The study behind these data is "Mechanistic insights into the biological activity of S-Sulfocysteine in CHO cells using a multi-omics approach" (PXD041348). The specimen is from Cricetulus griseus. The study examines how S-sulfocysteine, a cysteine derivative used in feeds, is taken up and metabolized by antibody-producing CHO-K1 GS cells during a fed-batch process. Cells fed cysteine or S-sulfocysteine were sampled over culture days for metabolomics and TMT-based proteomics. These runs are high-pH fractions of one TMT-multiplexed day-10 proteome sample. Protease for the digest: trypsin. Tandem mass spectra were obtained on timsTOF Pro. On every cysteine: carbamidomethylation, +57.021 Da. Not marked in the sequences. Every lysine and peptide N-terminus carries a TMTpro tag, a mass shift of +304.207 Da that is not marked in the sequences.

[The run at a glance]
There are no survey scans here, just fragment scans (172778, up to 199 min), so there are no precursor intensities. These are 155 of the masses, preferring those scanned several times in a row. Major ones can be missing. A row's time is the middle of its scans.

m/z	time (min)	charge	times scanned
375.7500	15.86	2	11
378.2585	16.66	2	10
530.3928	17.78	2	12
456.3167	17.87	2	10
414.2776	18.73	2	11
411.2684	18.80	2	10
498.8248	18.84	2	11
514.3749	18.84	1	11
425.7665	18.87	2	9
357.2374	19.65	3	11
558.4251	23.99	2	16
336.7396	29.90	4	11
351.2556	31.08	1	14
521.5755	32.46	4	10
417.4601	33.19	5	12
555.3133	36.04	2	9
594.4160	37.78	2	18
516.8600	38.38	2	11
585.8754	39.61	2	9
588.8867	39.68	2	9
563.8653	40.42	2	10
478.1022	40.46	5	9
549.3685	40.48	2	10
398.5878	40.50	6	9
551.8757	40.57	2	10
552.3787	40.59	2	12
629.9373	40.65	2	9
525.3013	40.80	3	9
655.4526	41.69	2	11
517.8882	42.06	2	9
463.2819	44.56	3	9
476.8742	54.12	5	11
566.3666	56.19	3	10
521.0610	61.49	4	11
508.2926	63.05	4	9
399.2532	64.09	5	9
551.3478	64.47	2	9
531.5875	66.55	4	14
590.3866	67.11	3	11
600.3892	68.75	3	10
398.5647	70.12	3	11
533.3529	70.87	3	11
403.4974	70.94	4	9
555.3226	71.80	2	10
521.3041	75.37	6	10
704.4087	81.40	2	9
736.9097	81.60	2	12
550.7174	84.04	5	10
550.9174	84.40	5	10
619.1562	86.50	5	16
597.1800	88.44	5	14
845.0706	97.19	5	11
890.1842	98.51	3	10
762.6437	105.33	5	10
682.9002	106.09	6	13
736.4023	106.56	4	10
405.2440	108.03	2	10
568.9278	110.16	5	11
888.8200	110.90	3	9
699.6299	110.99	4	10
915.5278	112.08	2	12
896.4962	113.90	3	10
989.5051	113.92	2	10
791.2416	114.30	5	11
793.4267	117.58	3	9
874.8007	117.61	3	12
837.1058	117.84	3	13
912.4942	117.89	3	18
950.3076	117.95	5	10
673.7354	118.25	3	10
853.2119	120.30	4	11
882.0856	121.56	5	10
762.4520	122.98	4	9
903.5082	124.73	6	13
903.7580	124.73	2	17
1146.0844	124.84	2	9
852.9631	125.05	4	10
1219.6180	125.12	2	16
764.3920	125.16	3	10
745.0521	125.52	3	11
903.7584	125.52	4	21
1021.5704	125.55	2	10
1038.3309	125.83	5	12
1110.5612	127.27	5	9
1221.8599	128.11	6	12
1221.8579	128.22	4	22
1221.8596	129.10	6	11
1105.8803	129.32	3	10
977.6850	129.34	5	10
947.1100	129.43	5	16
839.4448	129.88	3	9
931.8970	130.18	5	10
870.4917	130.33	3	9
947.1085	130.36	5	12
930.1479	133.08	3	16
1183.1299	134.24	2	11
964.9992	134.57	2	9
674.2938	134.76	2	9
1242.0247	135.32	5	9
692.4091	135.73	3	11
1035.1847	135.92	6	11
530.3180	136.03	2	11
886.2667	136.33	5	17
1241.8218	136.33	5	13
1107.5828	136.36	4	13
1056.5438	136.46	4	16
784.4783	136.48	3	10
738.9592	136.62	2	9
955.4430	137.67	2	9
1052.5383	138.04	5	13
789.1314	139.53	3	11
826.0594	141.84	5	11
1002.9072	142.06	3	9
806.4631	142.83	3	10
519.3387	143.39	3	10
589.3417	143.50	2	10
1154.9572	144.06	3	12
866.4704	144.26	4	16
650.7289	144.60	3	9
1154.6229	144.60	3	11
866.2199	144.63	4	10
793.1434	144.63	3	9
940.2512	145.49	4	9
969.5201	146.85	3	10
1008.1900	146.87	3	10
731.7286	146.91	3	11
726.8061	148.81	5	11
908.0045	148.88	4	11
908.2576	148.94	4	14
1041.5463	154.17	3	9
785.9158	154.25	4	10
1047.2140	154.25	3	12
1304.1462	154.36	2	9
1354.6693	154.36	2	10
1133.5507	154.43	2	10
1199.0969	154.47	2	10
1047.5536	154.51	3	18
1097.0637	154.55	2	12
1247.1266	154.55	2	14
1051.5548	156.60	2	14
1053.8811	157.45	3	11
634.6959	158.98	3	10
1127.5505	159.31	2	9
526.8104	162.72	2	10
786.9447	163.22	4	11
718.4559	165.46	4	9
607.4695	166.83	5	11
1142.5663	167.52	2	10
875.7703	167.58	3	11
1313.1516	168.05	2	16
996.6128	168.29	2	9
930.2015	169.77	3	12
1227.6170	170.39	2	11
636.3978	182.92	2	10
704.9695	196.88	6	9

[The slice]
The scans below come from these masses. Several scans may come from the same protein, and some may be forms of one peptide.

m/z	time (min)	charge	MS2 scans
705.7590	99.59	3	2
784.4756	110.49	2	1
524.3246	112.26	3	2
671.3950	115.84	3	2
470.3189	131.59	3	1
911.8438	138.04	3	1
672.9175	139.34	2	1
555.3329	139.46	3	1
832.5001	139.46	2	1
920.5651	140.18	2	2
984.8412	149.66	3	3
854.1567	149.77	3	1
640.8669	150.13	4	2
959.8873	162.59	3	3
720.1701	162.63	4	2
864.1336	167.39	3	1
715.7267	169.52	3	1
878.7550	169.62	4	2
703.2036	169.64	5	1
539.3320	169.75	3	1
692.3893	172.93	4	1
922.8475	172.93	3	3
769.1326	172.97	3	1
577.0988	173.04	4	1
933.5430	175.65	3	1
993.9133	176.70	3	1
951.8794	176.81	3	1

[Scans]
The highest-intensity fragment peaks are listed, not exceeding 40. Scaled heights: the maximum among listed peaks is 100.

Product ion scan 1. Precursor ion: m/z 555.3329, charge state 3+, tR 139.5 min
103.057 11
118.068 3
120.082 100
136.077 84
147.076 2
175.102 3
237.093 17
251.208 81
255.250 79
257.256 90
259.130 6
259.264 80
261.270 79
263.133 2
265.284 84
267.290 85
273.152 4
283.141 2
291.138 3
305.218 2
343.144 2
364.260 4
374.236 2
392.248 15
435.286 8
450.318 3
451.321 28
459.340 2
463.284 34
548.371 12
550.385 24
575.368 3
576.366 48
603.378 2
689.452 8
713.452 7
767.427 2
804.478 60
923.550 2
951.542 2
Annotated peaks:
451.321  y1
550.385  y2
713.452  y3
392.248  b1
463.284  b2
576.366  b3
689.452  b4
804.478  b5
951.542  b6
435.286  a2
548.371  a3
923.550  a6
120.082  F immonium
136.077  Y immonium
Plausible peptides:
#1 SALLDFYVK - very high, 99%

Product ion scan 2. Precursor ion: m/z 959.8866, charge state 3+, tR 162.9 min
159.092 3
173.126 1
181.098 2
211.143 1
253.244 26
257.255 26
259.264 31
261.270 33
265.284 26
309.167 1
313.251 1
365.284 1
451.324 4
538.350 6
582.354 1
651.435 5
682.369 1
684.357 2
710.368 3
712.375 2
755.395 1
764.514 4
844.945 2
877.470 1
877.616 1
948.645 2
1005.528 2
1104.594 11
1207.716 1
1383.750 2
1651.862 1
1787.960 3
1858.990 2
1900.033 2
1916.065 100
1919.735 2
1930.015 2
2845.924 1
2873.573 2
Annotated peaks:
451.324  y1
538.350  y2
651.435  y3
764.514  y4
877.616  y5
948.645  y6
877.470  b6
1005.528  b7
1104.594  b8
1787.960  b15
1858.990  b16
1930.015  b17
1383.750  b11-H2O
Plausible peptides:
#1 AASQNTQVPTVTEGVAAALLLSK - high, 90%

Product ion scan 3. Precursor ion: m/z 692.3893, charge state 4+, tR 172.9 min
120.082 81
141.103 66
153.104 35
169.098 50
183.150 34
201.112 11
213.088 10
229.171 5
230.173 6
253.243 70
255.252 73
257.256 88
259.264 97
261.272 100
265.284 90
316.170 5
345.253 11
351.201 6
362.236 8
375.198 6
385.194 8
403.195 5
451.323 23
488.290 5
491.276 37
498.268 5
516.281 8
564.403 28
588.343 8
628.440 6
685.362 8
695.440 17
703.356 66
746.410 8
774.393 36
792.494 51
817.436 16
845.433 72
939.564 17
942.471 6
Annotated peaks:
451.323  y1
564.403  y2
695.440  y3
792.494  y4
939.564  y5
362.236  b1
491.276  b2
703.356  b4
774.393  b5
845.433  b6
942.471  b7
817.436  a6
403.195  int PAFS
516.281  int PAFSL
120.082  F immonium
Plausible peptides:
#1 GEPDAAPLSAPAFSLVFPMLK - very high, 99%

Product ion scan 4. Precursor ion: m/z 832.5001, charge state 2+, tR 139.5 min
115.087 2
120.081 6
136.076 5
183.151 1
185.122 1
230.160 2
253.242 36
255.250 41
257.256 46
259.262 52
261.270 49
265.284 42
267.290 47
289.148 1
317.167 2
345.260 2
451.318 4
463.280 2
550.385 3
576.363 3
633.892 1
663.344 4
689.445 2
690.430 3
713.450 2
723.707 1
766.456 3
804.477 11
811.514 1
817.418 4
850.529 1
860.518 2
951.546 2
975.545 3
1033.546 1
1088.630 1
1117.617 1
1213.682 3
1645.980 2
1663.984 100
Same neutral mass as scan 1, in a different charge state and at about the same time. The peaks in common include that scan's b2, b3, b4, b5, b6, y1, y2 and y3.
Annotated peaks:
451.318  y1
550.385  y2
713.450  y3
860.518  y4
975.545  y5
1088.630  y6
463.280  b2
576.363  b3
689.445  b4
804.477  b5
951.546  b6
1213.682  b8
1663.984  p
120.081  F immonium
136.076  Y immonium
Plausible peptides:
#1 SALLDFYVK - high, 90%

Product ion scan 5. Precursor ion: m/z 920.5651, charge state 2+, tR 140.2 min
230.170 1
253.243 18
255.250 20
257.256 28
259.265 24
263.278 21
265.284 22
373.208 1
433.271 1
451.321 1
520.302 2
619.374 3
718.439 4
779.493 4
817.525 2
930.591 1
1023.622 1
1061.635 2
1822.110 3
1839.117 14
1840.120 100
Annotated peaks:
451.321  y1
779.493  y5
1023.622  y7
433.271  b1
520.302  b2
619.374  b3
718.439  b4
817.525  b5
930.591  b6
1061.635  b7
1840.120  p
Plausible peptides:
#1 QSVVVLMGSLAK - high, 90%

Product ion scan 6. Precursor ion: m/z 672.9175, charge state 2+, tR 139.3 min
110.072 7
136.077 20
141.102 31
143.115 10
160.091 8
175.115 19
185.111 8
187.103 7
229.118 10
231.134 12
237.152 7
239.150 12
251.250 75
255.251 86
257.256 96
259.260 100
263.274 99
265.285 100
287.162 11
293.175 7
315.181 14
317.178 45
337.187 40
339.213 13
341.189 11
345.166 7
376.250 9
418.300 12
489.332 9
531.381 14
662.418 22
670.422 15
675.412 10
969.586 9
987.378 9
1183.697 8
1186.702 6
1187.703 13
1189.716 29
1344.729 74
Annotated peaks:
670.422  y6
969.586  y8
376.250  b1
489.332  b2
675.412  b3
Plausible peptides:
#1 ALWPALLTR - low, 40%

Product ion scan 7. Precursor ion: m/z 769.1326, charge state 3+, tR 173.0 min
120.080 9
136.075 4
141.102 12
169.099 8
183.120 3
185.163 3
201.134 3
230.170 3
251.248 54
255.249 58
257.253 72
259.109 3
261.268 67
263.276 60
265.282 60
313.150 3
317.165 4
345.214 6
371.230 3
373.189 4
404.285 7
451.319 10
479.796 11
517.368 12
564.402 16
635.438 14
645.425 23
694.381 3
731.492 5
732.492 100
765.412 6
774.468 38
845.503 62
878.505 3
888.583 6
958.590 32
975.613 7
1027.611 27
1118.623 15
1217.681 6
Annotated peaks:
451.319  y1
564.402  y2
635.438  y3
732.492  y4
888.583  y6
975.613  y7
404.285  b1
517.368  b2
645.425  b3
774.468  b4
845.503  b5
958.590  b6
1118.623  b7
1217.681  b8
479.796  y7-NH3++
373.189  int LCV
Plausible peptides:
#1 VLQEALCVISGVPALK - very high, 99%

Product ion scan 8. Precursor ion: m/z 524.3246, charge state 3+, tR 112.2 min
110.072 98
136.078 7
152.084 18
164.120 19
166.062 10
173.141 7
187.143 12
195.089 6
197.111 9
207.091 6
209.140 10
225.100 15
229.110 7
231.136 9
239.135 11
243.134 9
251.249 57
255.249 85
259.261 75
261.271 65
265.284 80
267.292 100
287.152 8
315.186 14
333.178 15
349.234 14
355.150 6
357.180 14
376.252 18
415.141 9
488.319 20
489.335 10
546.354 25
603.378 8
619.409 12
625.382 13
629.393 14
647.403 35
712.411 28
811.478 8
Annotated peaks:
488.319  y4
625.382  y5
712.411  y6
811.478  y7
376.252  b1
489.335  b2
546.354  b3
647.403  b4
629.393  b4-H2O
619.409  a4
110.072  H immonium
Plausible peptides:
#1 ALGTLVSHVTLR - very high, 99%

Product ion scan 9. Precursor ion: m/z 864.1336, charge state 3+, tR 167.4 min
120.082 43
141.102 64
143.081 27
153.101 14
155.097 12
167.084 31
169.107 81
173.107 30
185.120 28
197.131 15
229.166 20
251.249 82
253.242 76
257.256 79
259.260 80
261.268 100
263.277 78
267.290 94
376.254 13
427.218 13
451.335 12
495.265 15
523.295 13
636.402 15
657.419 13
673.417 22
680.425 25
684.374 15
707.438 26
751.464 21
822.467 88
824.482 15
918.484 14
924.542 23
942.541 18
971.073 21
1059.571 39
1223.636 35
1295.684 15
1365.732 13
Annotated peaks:
376.254  b1
636.402  b3
707.438  b4
822.467  b5
1295.684  b10
143.081  y2-H2O
1059.571  b8-H2O
120.082  F immonium
Plausible peptides:
#1 AFLADPSAFAAAAPVAAATTAAPAAA - low, 60%

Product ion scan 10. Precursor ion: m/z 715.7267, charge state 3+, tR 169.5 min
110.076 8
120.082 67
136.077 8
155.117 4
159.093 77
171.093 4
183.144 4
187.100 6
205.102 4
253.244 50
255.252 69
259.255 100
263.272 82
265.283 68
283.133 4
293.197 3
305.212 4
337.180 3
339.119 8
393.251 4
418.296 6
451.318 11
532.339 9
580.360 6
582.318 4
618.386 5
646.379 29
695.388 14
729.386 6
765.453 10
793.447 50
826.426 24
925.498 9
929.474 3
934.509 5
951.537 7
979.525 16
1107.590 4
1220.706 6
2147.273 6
Annotated peaks:
451.318  y1
580.360  y2
695.388  y3
826.426  y4
925.498  y5
418.296  b1
532.339  b2
646.379  b3
793.447  b4
979.525  b5
1107.590  b6
618.386  a3
765.453  a4
951.537  a5
120.082  F immonium
159.093  W immonium
305.212  tag ion
Plausible peptides:
#1 LNNFWQLVMDEK - very high, 99%

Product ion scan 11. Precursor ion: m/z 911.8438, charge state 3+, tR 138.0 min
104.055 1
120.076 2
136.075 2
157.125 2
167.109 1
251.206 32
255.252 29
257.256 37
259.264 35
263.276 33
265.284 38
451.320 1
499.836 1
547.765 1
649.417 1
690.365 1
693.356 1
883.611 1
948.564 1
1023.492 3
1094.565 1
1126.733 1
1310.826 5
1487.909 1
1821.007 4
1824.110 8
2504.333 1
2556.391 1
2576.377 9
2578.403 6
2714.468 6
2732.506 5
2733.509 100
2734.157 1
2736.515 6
Annotated peaks:
451.320  y1
883.611  y2
499.836  y3++
1310.826  y6
690.365  b3
1023.492  b6
2733.509  p
104.055  M immonium
Plausible peptides:
#1 QQEMMAALTDAIQDKK - high, 90%

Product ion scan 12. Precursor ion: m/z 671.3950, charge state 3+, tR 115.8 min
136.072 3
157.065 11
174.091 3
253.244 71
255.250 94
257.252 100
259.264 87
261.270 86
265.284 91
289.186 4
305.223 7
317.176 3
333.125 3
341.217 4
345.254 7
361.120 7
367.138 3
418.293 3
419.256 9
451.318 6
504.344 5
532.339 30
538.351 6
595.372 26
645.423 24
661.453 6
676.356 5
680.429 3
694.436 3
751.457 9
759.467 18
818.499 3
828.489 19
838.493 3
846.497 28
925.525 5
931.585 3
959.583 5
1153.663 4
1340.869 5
Annotated peaks:
451.318  y1
538.351  y2
595.372  y3
694.436  y4
751.457  y5
838.493  y6
925.525  y7
419.256  b1
532.339  b2
645.423  b3
759.467  b4
846.497  b5
959.583  b6
289.186  y3-H2O++
828.489  b5-H2O
504.344  a2
818.499  a5
931.585  a6
341.217  int LLN
Plausible peptides:
#1 NLLNSLQSSGVGSK - very high, 99%

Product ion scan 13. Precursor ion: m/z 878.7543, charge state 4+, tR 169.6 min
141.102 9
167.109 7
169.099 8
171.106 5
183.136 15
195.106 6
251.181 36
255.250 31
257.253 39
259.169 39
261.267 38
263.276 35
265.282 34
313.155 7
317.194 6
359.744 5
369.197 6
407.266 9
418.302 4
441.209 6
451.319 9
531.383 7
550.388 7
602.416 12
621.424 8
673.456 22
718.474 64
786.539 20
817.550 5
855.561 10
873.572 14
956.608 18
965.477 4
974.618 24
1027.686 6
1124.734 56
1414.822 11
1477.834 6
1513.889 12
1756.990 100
Annotated peaks:
451.319  y1
550.388  y2
621.424  y3
718.474  y4
359.744  y4++
817.550  y5
1027.686  y7
1124.734  y8
418.302  b1
531.383  b2
602.416  b3
673.456  b4
786.539  b5
873.572  b6
974.618  b7
1414.822  b11
1513.889  b12
855.561  b6-H2O
956.608  b7-H2O
407.266  int PPLV
441.209  int PSQQ
Plausible peptides:
#1 LIAALSTPSQQVQESVASCLPPLVPAVK - very high, 99%

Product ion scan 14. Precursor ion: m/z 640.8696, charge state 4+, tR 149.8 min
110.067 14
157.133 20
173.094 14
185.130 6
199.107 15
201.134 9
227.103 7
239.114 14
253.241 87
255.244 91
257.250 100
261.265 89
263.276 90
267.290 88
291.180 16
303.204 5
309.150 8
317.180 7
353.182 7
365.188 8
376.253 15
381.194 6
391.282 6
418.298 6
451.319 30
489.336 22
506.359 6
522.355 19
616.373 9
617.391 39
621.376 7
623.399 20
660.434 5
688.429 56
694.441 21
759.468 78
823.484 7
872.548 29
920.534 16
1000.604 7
Annotated peaks:
451.319  y1
522.355  y2
623.399  y3
694.441  y4
823.484  y5
920.534  y6
376.253  b1
489.336  b2
617.391  b3
688.429  b4
759.468  b5
872.548  b6
1000.604  b7
303.204  y3-H2O++
660.434  a4
Plausible peptides:
#1 ALQAAIQQLAEAQPEATAK - very high, 99%

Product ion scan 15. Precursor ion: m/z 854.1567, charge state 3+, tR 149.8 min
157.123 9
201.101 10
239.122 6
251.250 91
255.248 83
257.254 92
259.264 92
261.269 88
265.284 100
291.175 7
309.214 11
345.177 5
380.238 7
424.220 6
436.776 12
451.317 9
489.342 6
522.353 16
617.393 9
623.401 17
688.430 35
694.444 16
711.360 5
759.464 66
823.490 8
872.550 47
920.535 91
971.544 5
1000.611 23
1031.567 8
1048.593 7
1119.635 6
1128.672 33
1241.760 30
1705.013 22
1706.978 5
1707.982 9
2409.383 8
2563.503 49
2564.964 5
Same neutral mass as scan 14, at another charge and at about the same time. Recurring here: that scan's b6, b7, y1, y2, y3, y4, y5 and y6.
Annotated peaks:
451.317  y1
522.353  y2
623.401  y3
694.444  y4
823.490  y5
920.535  y6
1048.593  y7
1119.635  y8
489.342  b2
617.393  b3
688.430  b4
759.464  b5
872.550  b6
1000.611  b7
1128.672  b8
1241.760  b9
1031.567  y7-NH3
Plausible peptides:
#1 ALQAAIQQLAEAQPEATAK - very high, 99%

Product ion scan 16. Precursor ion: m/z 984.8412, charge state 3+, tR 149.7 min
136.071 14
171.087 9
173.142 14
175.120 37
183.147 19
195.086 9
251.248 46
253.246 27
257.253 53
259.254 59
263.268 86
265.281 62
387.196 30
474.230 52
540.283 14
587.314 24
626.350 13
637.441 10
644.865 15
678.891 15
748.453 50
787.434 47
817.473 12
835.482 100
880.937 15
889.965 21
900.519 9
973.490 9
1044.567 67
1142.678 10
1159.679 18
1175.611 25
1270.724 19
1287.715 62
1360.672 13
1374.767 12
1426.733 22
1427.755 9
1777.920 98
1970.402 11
Annotated peaks:
175.120  y1
387.196  y3
474.230  y4
587.314  y5
787.434  y7
900.519  y8
1044.567  y10
1175.611  y11
1360.672  y13
748.453  b4
835.482  b5
1159.679  b8
1287.715  b9
1374.767  b10
1777.920  b14
817.473  b5-H2O
Plausible peptides:
#1 ITTQSPLNQSSMNAMGSLSILSPDR - very high, 99%

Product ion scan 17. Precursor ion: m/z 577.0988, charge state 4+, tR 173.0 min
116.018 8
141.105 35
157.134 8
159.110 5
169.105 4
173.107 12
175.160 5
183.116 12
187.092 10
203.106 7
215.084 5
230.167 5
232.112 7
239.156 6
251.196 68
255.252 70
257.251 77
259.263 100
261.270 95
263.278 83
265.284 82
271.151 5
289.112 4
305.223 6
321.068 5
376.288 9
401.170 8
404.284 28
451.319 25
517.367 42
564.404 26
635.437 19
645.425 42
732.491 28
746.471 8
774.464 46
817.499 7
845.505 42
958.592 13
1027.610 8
The same neutral mass as scan 7, in a different charge state and at about the same time. Shared peaks include scan 7's b3, b4, b5, b6, y1, y2, y3 and y4.
Annotated peaks:
451.319  y1
564.404  y2
635.437  y3
732.491  y4
404.284  b1
517.367  b2
645.425  b3
774.464  b4
845.505  b5
958.592  b6
376.288  a1
746.471  a4
Plausible peptides:
#1 VLQEALCVISGVPALK - very high, 99%

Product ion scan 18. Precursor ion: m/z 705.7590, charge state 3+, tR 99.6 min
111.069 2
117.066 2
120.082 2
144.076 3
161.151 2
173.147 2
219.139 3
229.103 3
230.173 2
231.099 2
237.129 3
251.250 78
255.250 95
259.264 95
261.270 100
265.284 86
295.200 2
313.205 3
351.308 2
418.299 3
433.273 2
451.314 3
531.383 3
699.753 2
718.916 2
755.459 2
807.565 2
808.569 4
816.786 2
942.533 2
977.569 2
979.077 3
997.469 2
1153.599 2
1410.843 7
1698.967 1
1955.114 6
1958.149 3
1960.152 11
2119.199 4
Annotated peaks:
451.314  y1
418.299  b1
531.383  b2
718.916  b7++
699.753  p-H2O+++
Plausible peptides:
#1 LLKPECSLDK - high, 90%

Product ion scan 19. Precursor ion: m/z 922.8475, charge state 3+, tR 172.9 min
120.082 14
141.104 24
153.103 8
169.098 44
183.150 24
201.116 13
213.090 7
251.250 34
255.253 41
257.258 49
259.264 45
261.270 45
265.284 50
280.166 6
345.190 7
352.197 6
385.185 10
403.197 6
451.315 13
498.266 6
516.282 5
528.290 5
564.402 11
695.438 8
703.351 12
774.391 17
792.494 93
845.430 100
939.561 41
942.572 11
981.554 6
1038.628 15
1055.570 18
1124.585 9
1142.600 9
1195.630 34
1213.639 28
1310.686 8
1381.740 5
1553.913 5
The same neutral mass as scan 3, in a different charge state and at about the same time. Recurring here: that scan's b4, b5, b6, y1, y2, y3, y4 and y5.
Annotated peaks:
451.315  y1
564.402  y2
695.438  y3
792.494  y4
939.561  y5
1038.628  y6
1553.913  y11
703.351  b4
774.391  b5
845.430  b6
1055.570  b8
1142.600  b9
1213.639  b10
1310.686  b11
1381.740  b12
1124.585  b9-H2O
1195.630  b10-H2O
169.098  int AP
403.197  int PAFS
516.282  int PAFSL
120.082  F immonium
Plausible peptides:
#1 GEPDAAPLSAPAFSLVFPMLK - very high, 99%

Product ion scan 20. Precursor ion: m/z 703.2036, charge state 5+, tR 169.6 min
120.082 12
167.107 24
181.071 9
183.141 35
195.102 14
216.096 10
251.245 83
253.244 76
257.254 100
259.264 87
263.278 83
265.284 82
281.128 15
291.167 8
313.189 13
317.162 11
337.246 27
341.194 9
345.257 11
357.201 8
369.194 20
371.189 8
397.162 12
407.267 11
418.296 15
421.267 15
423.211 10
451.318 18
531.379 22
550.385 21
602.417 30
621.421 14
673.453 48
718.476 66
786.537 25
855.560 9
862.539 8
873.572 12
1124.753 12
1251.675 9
Same neutral mass as scan 13, in a different charge state and at about the same time. The peaks in common include that scan's b3, b4, b5, b6, y1, y2, y3 and y4.
Annotated peaks:
451.318  y1
550.385  y2
621.421  y3
718.476  y4
418.296  b1
531.379  b2
602.417  b3
673.453  b4
786.537  b5
873.572  b6
855.560  b6-H2O
Plausible peptides:
#1 LIAALSTPSQQVQESVASCLPPLVPAVK - high, 90%

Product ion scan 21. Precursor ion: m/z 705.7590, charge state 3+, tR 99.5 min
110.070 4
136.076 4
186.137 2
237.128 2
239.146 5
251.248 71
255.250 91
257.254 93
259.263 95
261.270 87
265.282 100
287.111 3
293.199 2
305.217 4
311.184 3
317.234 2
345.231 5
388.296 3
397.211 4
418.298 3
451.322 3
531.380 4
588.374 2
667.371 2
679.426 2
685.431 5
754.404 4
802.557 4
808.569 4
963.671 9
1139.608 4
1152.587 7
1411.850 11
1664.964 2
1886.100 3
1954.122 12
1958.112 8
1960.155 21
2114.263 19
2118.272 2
Same precursor as scan 18 and at about the same time. Shared peaks include scan 18's b1, b2 and y1.
Annotated peaks:
451.322  y1
679.426  y3
1152.587  y7
418.298  b1
531.380  b2
963.671  b3
1664.964  b9
Plausible peptides:
#1 LLKPECSLDK - high, 90%

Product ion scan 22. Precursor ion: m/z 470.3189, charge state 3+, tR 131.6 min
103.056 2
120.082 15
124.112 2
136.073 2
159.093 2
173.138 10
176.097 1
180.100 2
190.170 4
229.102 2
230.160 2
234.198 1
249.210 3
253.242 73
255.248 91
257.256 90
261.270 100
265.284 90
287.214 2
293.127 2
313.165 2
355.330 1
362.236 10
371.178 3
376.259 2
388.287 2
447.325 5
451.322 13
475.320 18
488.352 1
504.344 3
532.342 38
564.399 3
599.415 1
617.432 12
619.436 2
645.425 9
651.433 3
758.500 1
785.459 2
Annotated peaks:
451.322  y1
564.399  y2
651.433  y3
362.236  b1
475.320  b2
532.342  b3
645.425  b4
758.500  b5
447.325  a2
504.344  a3
617.432  a4
Plausible peptides:
#1 GLGILSLK - very high, 99%

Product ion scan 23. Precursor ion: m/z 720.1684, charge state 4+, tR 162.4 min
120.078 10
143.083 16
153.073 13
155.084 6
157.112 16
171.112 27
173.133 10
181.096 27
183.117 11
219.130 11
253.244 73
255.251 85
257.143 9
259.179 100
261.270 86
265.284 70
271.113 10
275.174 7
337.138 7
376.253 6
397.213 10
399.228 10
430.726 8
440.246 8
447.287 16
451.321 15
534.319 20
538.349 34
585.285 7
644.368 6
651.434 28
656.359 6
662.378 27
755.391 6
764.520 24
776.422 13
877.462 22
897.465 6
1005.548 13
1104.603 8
The same neutral mass as scan 2, at another charge and at about the same time. The peaks in common include that scan's b6, b8, y1, y2, y3 and y4.
Annotated peaks:
451.321  y1
538.349  y2
651.434  y3
764.520  y4
376.253  b1
447.287  b2
534.319  b3
662.378  b4
776.422  b5
877.462  b6
1104.603  b8
644.368  b4-H2O
585.285  int PTVTEG
Plausible peptides:
#1 AASQNTQVPTVTEGVAAALLLSK - very high, 99%

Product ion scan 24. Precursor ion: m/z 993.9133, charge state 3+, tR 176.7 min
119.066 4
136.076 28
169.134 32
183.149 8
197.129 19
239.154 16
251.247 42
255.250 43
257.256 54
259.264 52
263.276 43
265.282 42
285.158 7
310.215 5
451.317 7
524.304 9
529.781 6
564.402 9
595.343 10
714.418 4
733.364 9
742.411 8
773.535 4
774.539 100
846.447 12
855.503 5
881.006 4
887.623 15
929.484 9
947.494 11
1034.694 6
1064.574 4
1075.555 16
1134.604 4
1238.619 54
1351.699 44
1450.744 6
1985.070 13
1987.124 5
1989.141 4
Annotated peaks:
451.317  y1
564.402  y2
774.539  y4
887.623  y5
1034.694  y6
733.364  b4
846.447  b5
947.494  b6
1075.555  b7
1238.619  b8
1351.699  b9
929.484  b6-H2O
169.134  int PV-CO
197.129  int PV
310.215  int IPV
524.304  int PVLVD
595.343  int PVLVDA
136.076  Y immonium
Plausible peptides:
#1 NPCGLTQYIPVLVDAFLPLLK - very high, 99%

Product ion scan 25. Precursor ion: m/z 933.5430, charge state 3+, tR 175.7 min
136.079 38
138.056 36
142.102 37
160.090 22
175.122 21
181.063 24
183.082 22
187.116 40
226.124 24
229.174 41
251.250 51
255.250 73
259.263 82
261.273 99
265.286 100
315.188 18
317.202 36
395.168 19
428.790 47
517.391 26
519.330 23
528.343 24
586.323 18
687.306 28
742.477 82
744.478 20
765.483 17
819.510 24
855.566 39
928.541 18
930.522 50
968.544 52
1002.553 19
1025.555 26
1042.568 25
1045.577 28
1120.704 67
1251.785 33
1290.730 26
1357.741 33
Annotated peaks:
175.122  y1
586.323  y10++
1357.741  y12
742.477  b4
855.566  b5
1025.555  y9-H2O
1251.785  b9-H2O
Plausible peptides:
#1 VLPQLISTITASVQNPALCLVTR - low, 60%

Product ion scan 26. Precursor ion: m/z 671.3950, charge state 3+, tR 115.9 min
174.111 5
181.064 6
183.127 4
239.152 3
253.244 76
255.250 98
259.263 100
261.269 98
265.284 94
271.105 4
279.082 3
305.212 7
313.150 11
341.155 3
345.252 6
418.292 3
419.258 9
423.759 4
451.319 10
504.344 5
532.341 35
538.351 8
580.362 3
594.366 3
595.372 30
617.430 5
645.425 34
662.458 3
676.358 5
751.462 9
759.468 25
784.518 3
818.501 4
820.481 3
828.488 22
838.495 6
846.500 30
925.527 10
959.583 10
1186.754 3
The same precursor as scan 12 and at about the same time. The peaks in common include scan 12's b5, b6, y1, y2, y3, y5, y6 and y7.
Annotated peaks:
451.319  y1
538.351  y2
595.372  y3
751.462  y5
838.495  y6
925.527  y7
419.258  b1
532.341  b2
645.425  b3
759.468  b4
846.500  b5
959.583  b6
820.481  y6-H2O
828.488  b5-H2O
504.344  a2
617.430  a3
818.501  a5
305.212  tag ion
Plausible peptides:
#1 NLLNSLQSSGVGSK - very high, 99%

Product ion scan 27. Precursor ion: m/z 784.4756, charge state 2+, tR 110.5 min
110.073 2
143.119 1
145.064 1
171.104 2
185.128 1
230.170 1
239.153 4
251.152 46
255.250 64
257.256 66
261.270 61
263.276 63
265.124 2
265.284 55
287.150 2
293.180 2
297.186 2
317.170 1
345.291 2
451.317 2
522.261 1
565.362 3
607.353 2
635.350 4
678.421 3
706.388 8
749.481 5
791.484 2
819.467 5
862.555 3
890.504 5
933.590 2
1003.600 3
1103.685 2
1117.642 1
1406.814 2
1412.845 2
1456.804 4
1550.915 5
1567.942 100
Annotated peaks:
451.317  y1
565.362  y2
749.481  y4
862.555  y5
933.590  y6
522.261  b2
635.350  b3
706.388  b4
819.467  b5
890.504  b6
1003.600  b7
1117.642  b8
607.353  a3
1567.942  p
Plausible peptides:
#1 CGLALALNK - high, 90%

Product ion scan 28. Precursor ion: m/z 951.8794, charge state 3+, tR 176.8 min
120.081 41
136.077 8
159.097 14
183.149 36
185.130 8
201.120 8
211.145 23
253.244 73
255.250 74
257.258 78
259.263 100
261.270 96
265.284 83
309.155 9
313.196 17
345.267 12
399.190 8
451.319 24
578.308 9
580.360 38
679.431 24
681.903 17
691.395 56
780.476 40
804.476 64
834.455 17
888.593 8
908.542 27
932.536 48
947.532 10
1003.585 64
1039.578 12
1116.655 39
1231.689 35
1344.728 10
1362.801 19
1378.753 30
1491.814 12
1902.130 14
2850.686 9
Annotated peaks:
451.319  y1
580.360  y2
679.431  y3
780.476  y4
908.542  y5
1039.578  y6
1362.801  y9
681.903  y9++
578.308  b3
691.395  b4
804.476  b5
932.536  b6
1003.585  b7
1116.655  b8
1231.689  b9
1378.753  b10
1491.814  b11
183.149  int LP-CO
185.130  int AL
211.145  int LP
120.081  F immonium
Plausible peptides:
#1 GDTLLQALDFLPLLMQTVEK - very high, 99%

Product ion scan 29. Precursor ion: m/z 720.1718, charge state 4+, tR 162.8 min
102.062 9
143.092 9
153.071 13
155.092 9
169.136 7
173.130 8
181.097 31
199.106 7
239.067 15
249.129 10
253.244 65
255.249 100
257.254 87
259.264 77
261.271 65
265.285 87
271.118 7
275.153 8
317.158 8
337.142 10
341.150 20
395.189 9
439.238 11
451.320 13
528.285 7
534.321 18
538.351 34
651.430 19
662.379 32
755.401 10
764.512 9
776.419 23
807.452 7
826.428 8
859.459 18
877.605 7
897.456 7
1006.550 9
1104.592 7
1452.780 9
The same precursor as scan 23 and at about the same time. Shared peaks include scan 23's b3, b4, b5, b8, y1, y2, y3 and y4.
Annotated peaks:
451.320  y1
538.351  y2
651.430  y3
764.512  y4
877.605  y5
534.321  b3
662.379  b4
776.419  b5
1104.592  b8
859.459  b6-H2O
Plausible peptides:
#1 AASQNTQVPTVTEGVAAALLLSK - high, 90%

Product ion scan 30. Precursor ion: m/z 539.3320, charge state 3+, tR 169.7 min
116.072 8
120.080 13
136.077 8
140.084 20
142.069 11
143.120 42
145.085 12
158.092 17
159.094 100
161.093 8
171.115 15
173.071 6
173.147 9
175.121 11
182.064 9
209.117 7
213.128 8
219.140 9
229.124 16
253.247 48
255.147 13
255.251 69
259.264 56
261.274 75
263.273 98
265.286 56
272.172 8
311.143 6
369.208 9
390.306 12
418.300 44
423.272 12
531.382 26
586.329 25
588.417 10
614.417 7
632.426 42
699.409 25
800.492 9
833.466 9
Annotated peaks:
175.121  y1
272.172  y2
586.329  y6
699.409  y7
418.300  b1
531.382  b2
632.426  b3
158.092  y1-NH3
255.147  y2-NH3
614.417  b3-H2O
800.492  b4-H2O
390.306  a1
159.094  W immonium
Plausible peptides:
#1 LLTWVIGIGSPR - very high, 99%

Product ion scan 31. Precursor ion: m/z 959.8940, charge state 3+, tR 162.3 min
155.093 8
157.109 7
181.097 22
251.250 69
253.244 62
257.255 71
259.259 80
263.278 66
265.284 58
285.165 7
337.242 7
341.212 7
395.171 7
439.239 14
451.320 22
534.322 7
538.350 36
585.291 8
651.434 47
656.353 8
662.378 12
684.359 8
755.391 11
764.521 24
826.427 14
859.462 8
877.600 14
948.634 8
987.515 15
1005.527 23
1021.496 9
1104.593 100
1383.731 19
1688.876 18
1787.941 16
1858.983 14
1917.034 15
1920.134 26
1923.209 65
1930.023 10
The same neutral mass as scan 29, in a different charge state. The peaks in common include scan 29's b3, b4, b8, y1, y2, y3, y4 and y5.
Annotated peaks:
451.320  y1
538.350  y2
651.434  y3
764.521  y4
877.600  y5
948.634  y6
534.322  b3
662.378  b4
1005.527  b7
1104.593  b8
1688.876  b14
1787.941  b15
1858.983  b16
1930.023  b17
859.462  b6-H2O
987.515  b7-H2O
585.291  int PTVTEG
Plausible peptides:
#1 AASQNTQVPTVTEGVAAALLLSK - very high, 99%

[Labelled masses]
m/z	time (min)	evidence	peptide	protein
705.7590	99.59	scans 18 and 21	LLKPECSLDK	Translational activator GCN1-like protein (A0A061I4X0)
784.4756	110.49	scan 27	CGLALALNK	Translational activator GCN1-like protein (A0A061I4X0)
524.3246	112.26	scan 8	ALGTLVSHVTLR	Translational activator GCN1-like protein (A0A061I4X0)
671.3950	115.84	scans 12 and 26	NLLNSLQSSGVGSK	Translational activator GCN1-like protein (A0A061I4X0)
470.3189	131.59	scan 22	GLGILSLK	Translational activator GCN1-like protein (A0A061I4X0)
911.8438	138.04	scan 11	QQEMMAALTDAIQDKK	Translational activator GCN1-like protein (A0A061I4X0)
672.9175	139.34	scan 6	ALWPALLTR (only a guess)	Translational activator GCN1-like protein (A0A061I4X0), if the peptide is right
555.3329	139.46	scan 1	SALLDFYVK	Translational activator GCN1-like protein (A0A061I4X0)
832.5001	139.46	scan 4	SALLDFYVK	Translational activator GCN1-like protein (A0A061I4X0)
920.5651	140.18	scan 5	QSVVVLMGSLAK	Translational activator GCN1-like protein (A0A061I4X0)
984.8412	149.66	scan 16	ITTQSPLNQSSMNAMGSLSILSPDR	Translational activator GCN1-like protein (A0A061I4X0)
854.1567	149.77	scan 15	ALQAAIQQLAEAQPEATAK	Translational activator GCN1-like protein (A0A061I4X0)
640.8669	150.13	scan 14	ALQAAIQQLAEAQPEATAK	Translational activator GCN1-like protein (A0A061I4X0)
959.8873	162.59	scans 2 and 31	AASQNTQVPTVTEGVAAALLLSK	Translational activator GCN1-like protein (A0A061I4X0)
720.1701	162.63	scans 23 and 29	AASQNTQVPTVTEGVAAALLLSK	Translational activator GCN1-like protein (A0A061I4X0)
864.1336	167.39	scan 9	AFLADPSAFAAAAPVAAATTAAPAAA (uncertain)	Translational activator GCN1-like protein (A0A061I4X0), if the peptide is right
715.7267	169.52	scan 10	LNNFWQLVMDEK	Translational activator GCN1-like protein (A0A061I4X0)
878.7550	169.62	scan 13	LIAALSTPSQQVQESVASCLPPLVPAVK	Translational activator GCN1-like protein (A0A061I4X0)
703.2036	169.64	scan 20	LIAALSTPSQQVQESVASCLPPLVPAVK	Translational activator GCN1-like protein (A0A061I4X0)
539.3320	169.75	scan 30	LLTWVIGIGSPR	Translational activator GCN1-like protein (A0A061I4X0)
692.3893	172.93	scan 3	GEPDAAPLSAPAFSLVFPMLK	Translational activator GCN1-like protein (A0A061I4X0)
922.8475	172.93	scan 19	GEPDAAPLSAPAFSLVFPMLK	Translational activator GCN1-like protein (A0A061I4X0)
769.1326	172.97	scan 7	VLQEALCVISGVPALK	Translational activator GCN1-like protein (A0A061I4X0)
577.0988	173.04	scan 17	VLQEALCVISGVPALK	Translational activator GCN1-like protein (A0A061I4X0)
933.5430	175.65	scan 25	VLPQLISTITASVQNPALCLVTR (uncertain)	Translational activator GCN1-like protein (A0A061I4X0), if the peptide is right
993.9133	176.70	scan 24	NPCGLTQYIPVLVDAFLPLLK	Translational activator GCN1-like protein (A0A061I4X0)
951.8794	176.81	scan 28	GDTLLQALDFLPLLMQTVEK	Translational activator GCN1-like protein (A0A061I4X0)

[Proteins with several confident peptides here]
- Scans 1, 2, 3, 4, 5, 7, 8, 10, 11, 12, 13, 14, 15, 16, 17, 18, 19, 20, 21, 22, 23, 24, 26, 27, 28, 29, 30 and 31: 18 peptides of Translational activator GCN1-like protein (H671_4g13390, A0A061I4X0). These scans cover residues 204-236, 370-378, 600-642, 654-665, 786-801, 857-881, 1008-1028, 1054-1075, 1105-1125, 1183-1194, 1375-1383, 1457-1468, 1484-1511 and 1547-1570 of its 2654 residues. Scans 6, 9 and 25 may belong here too.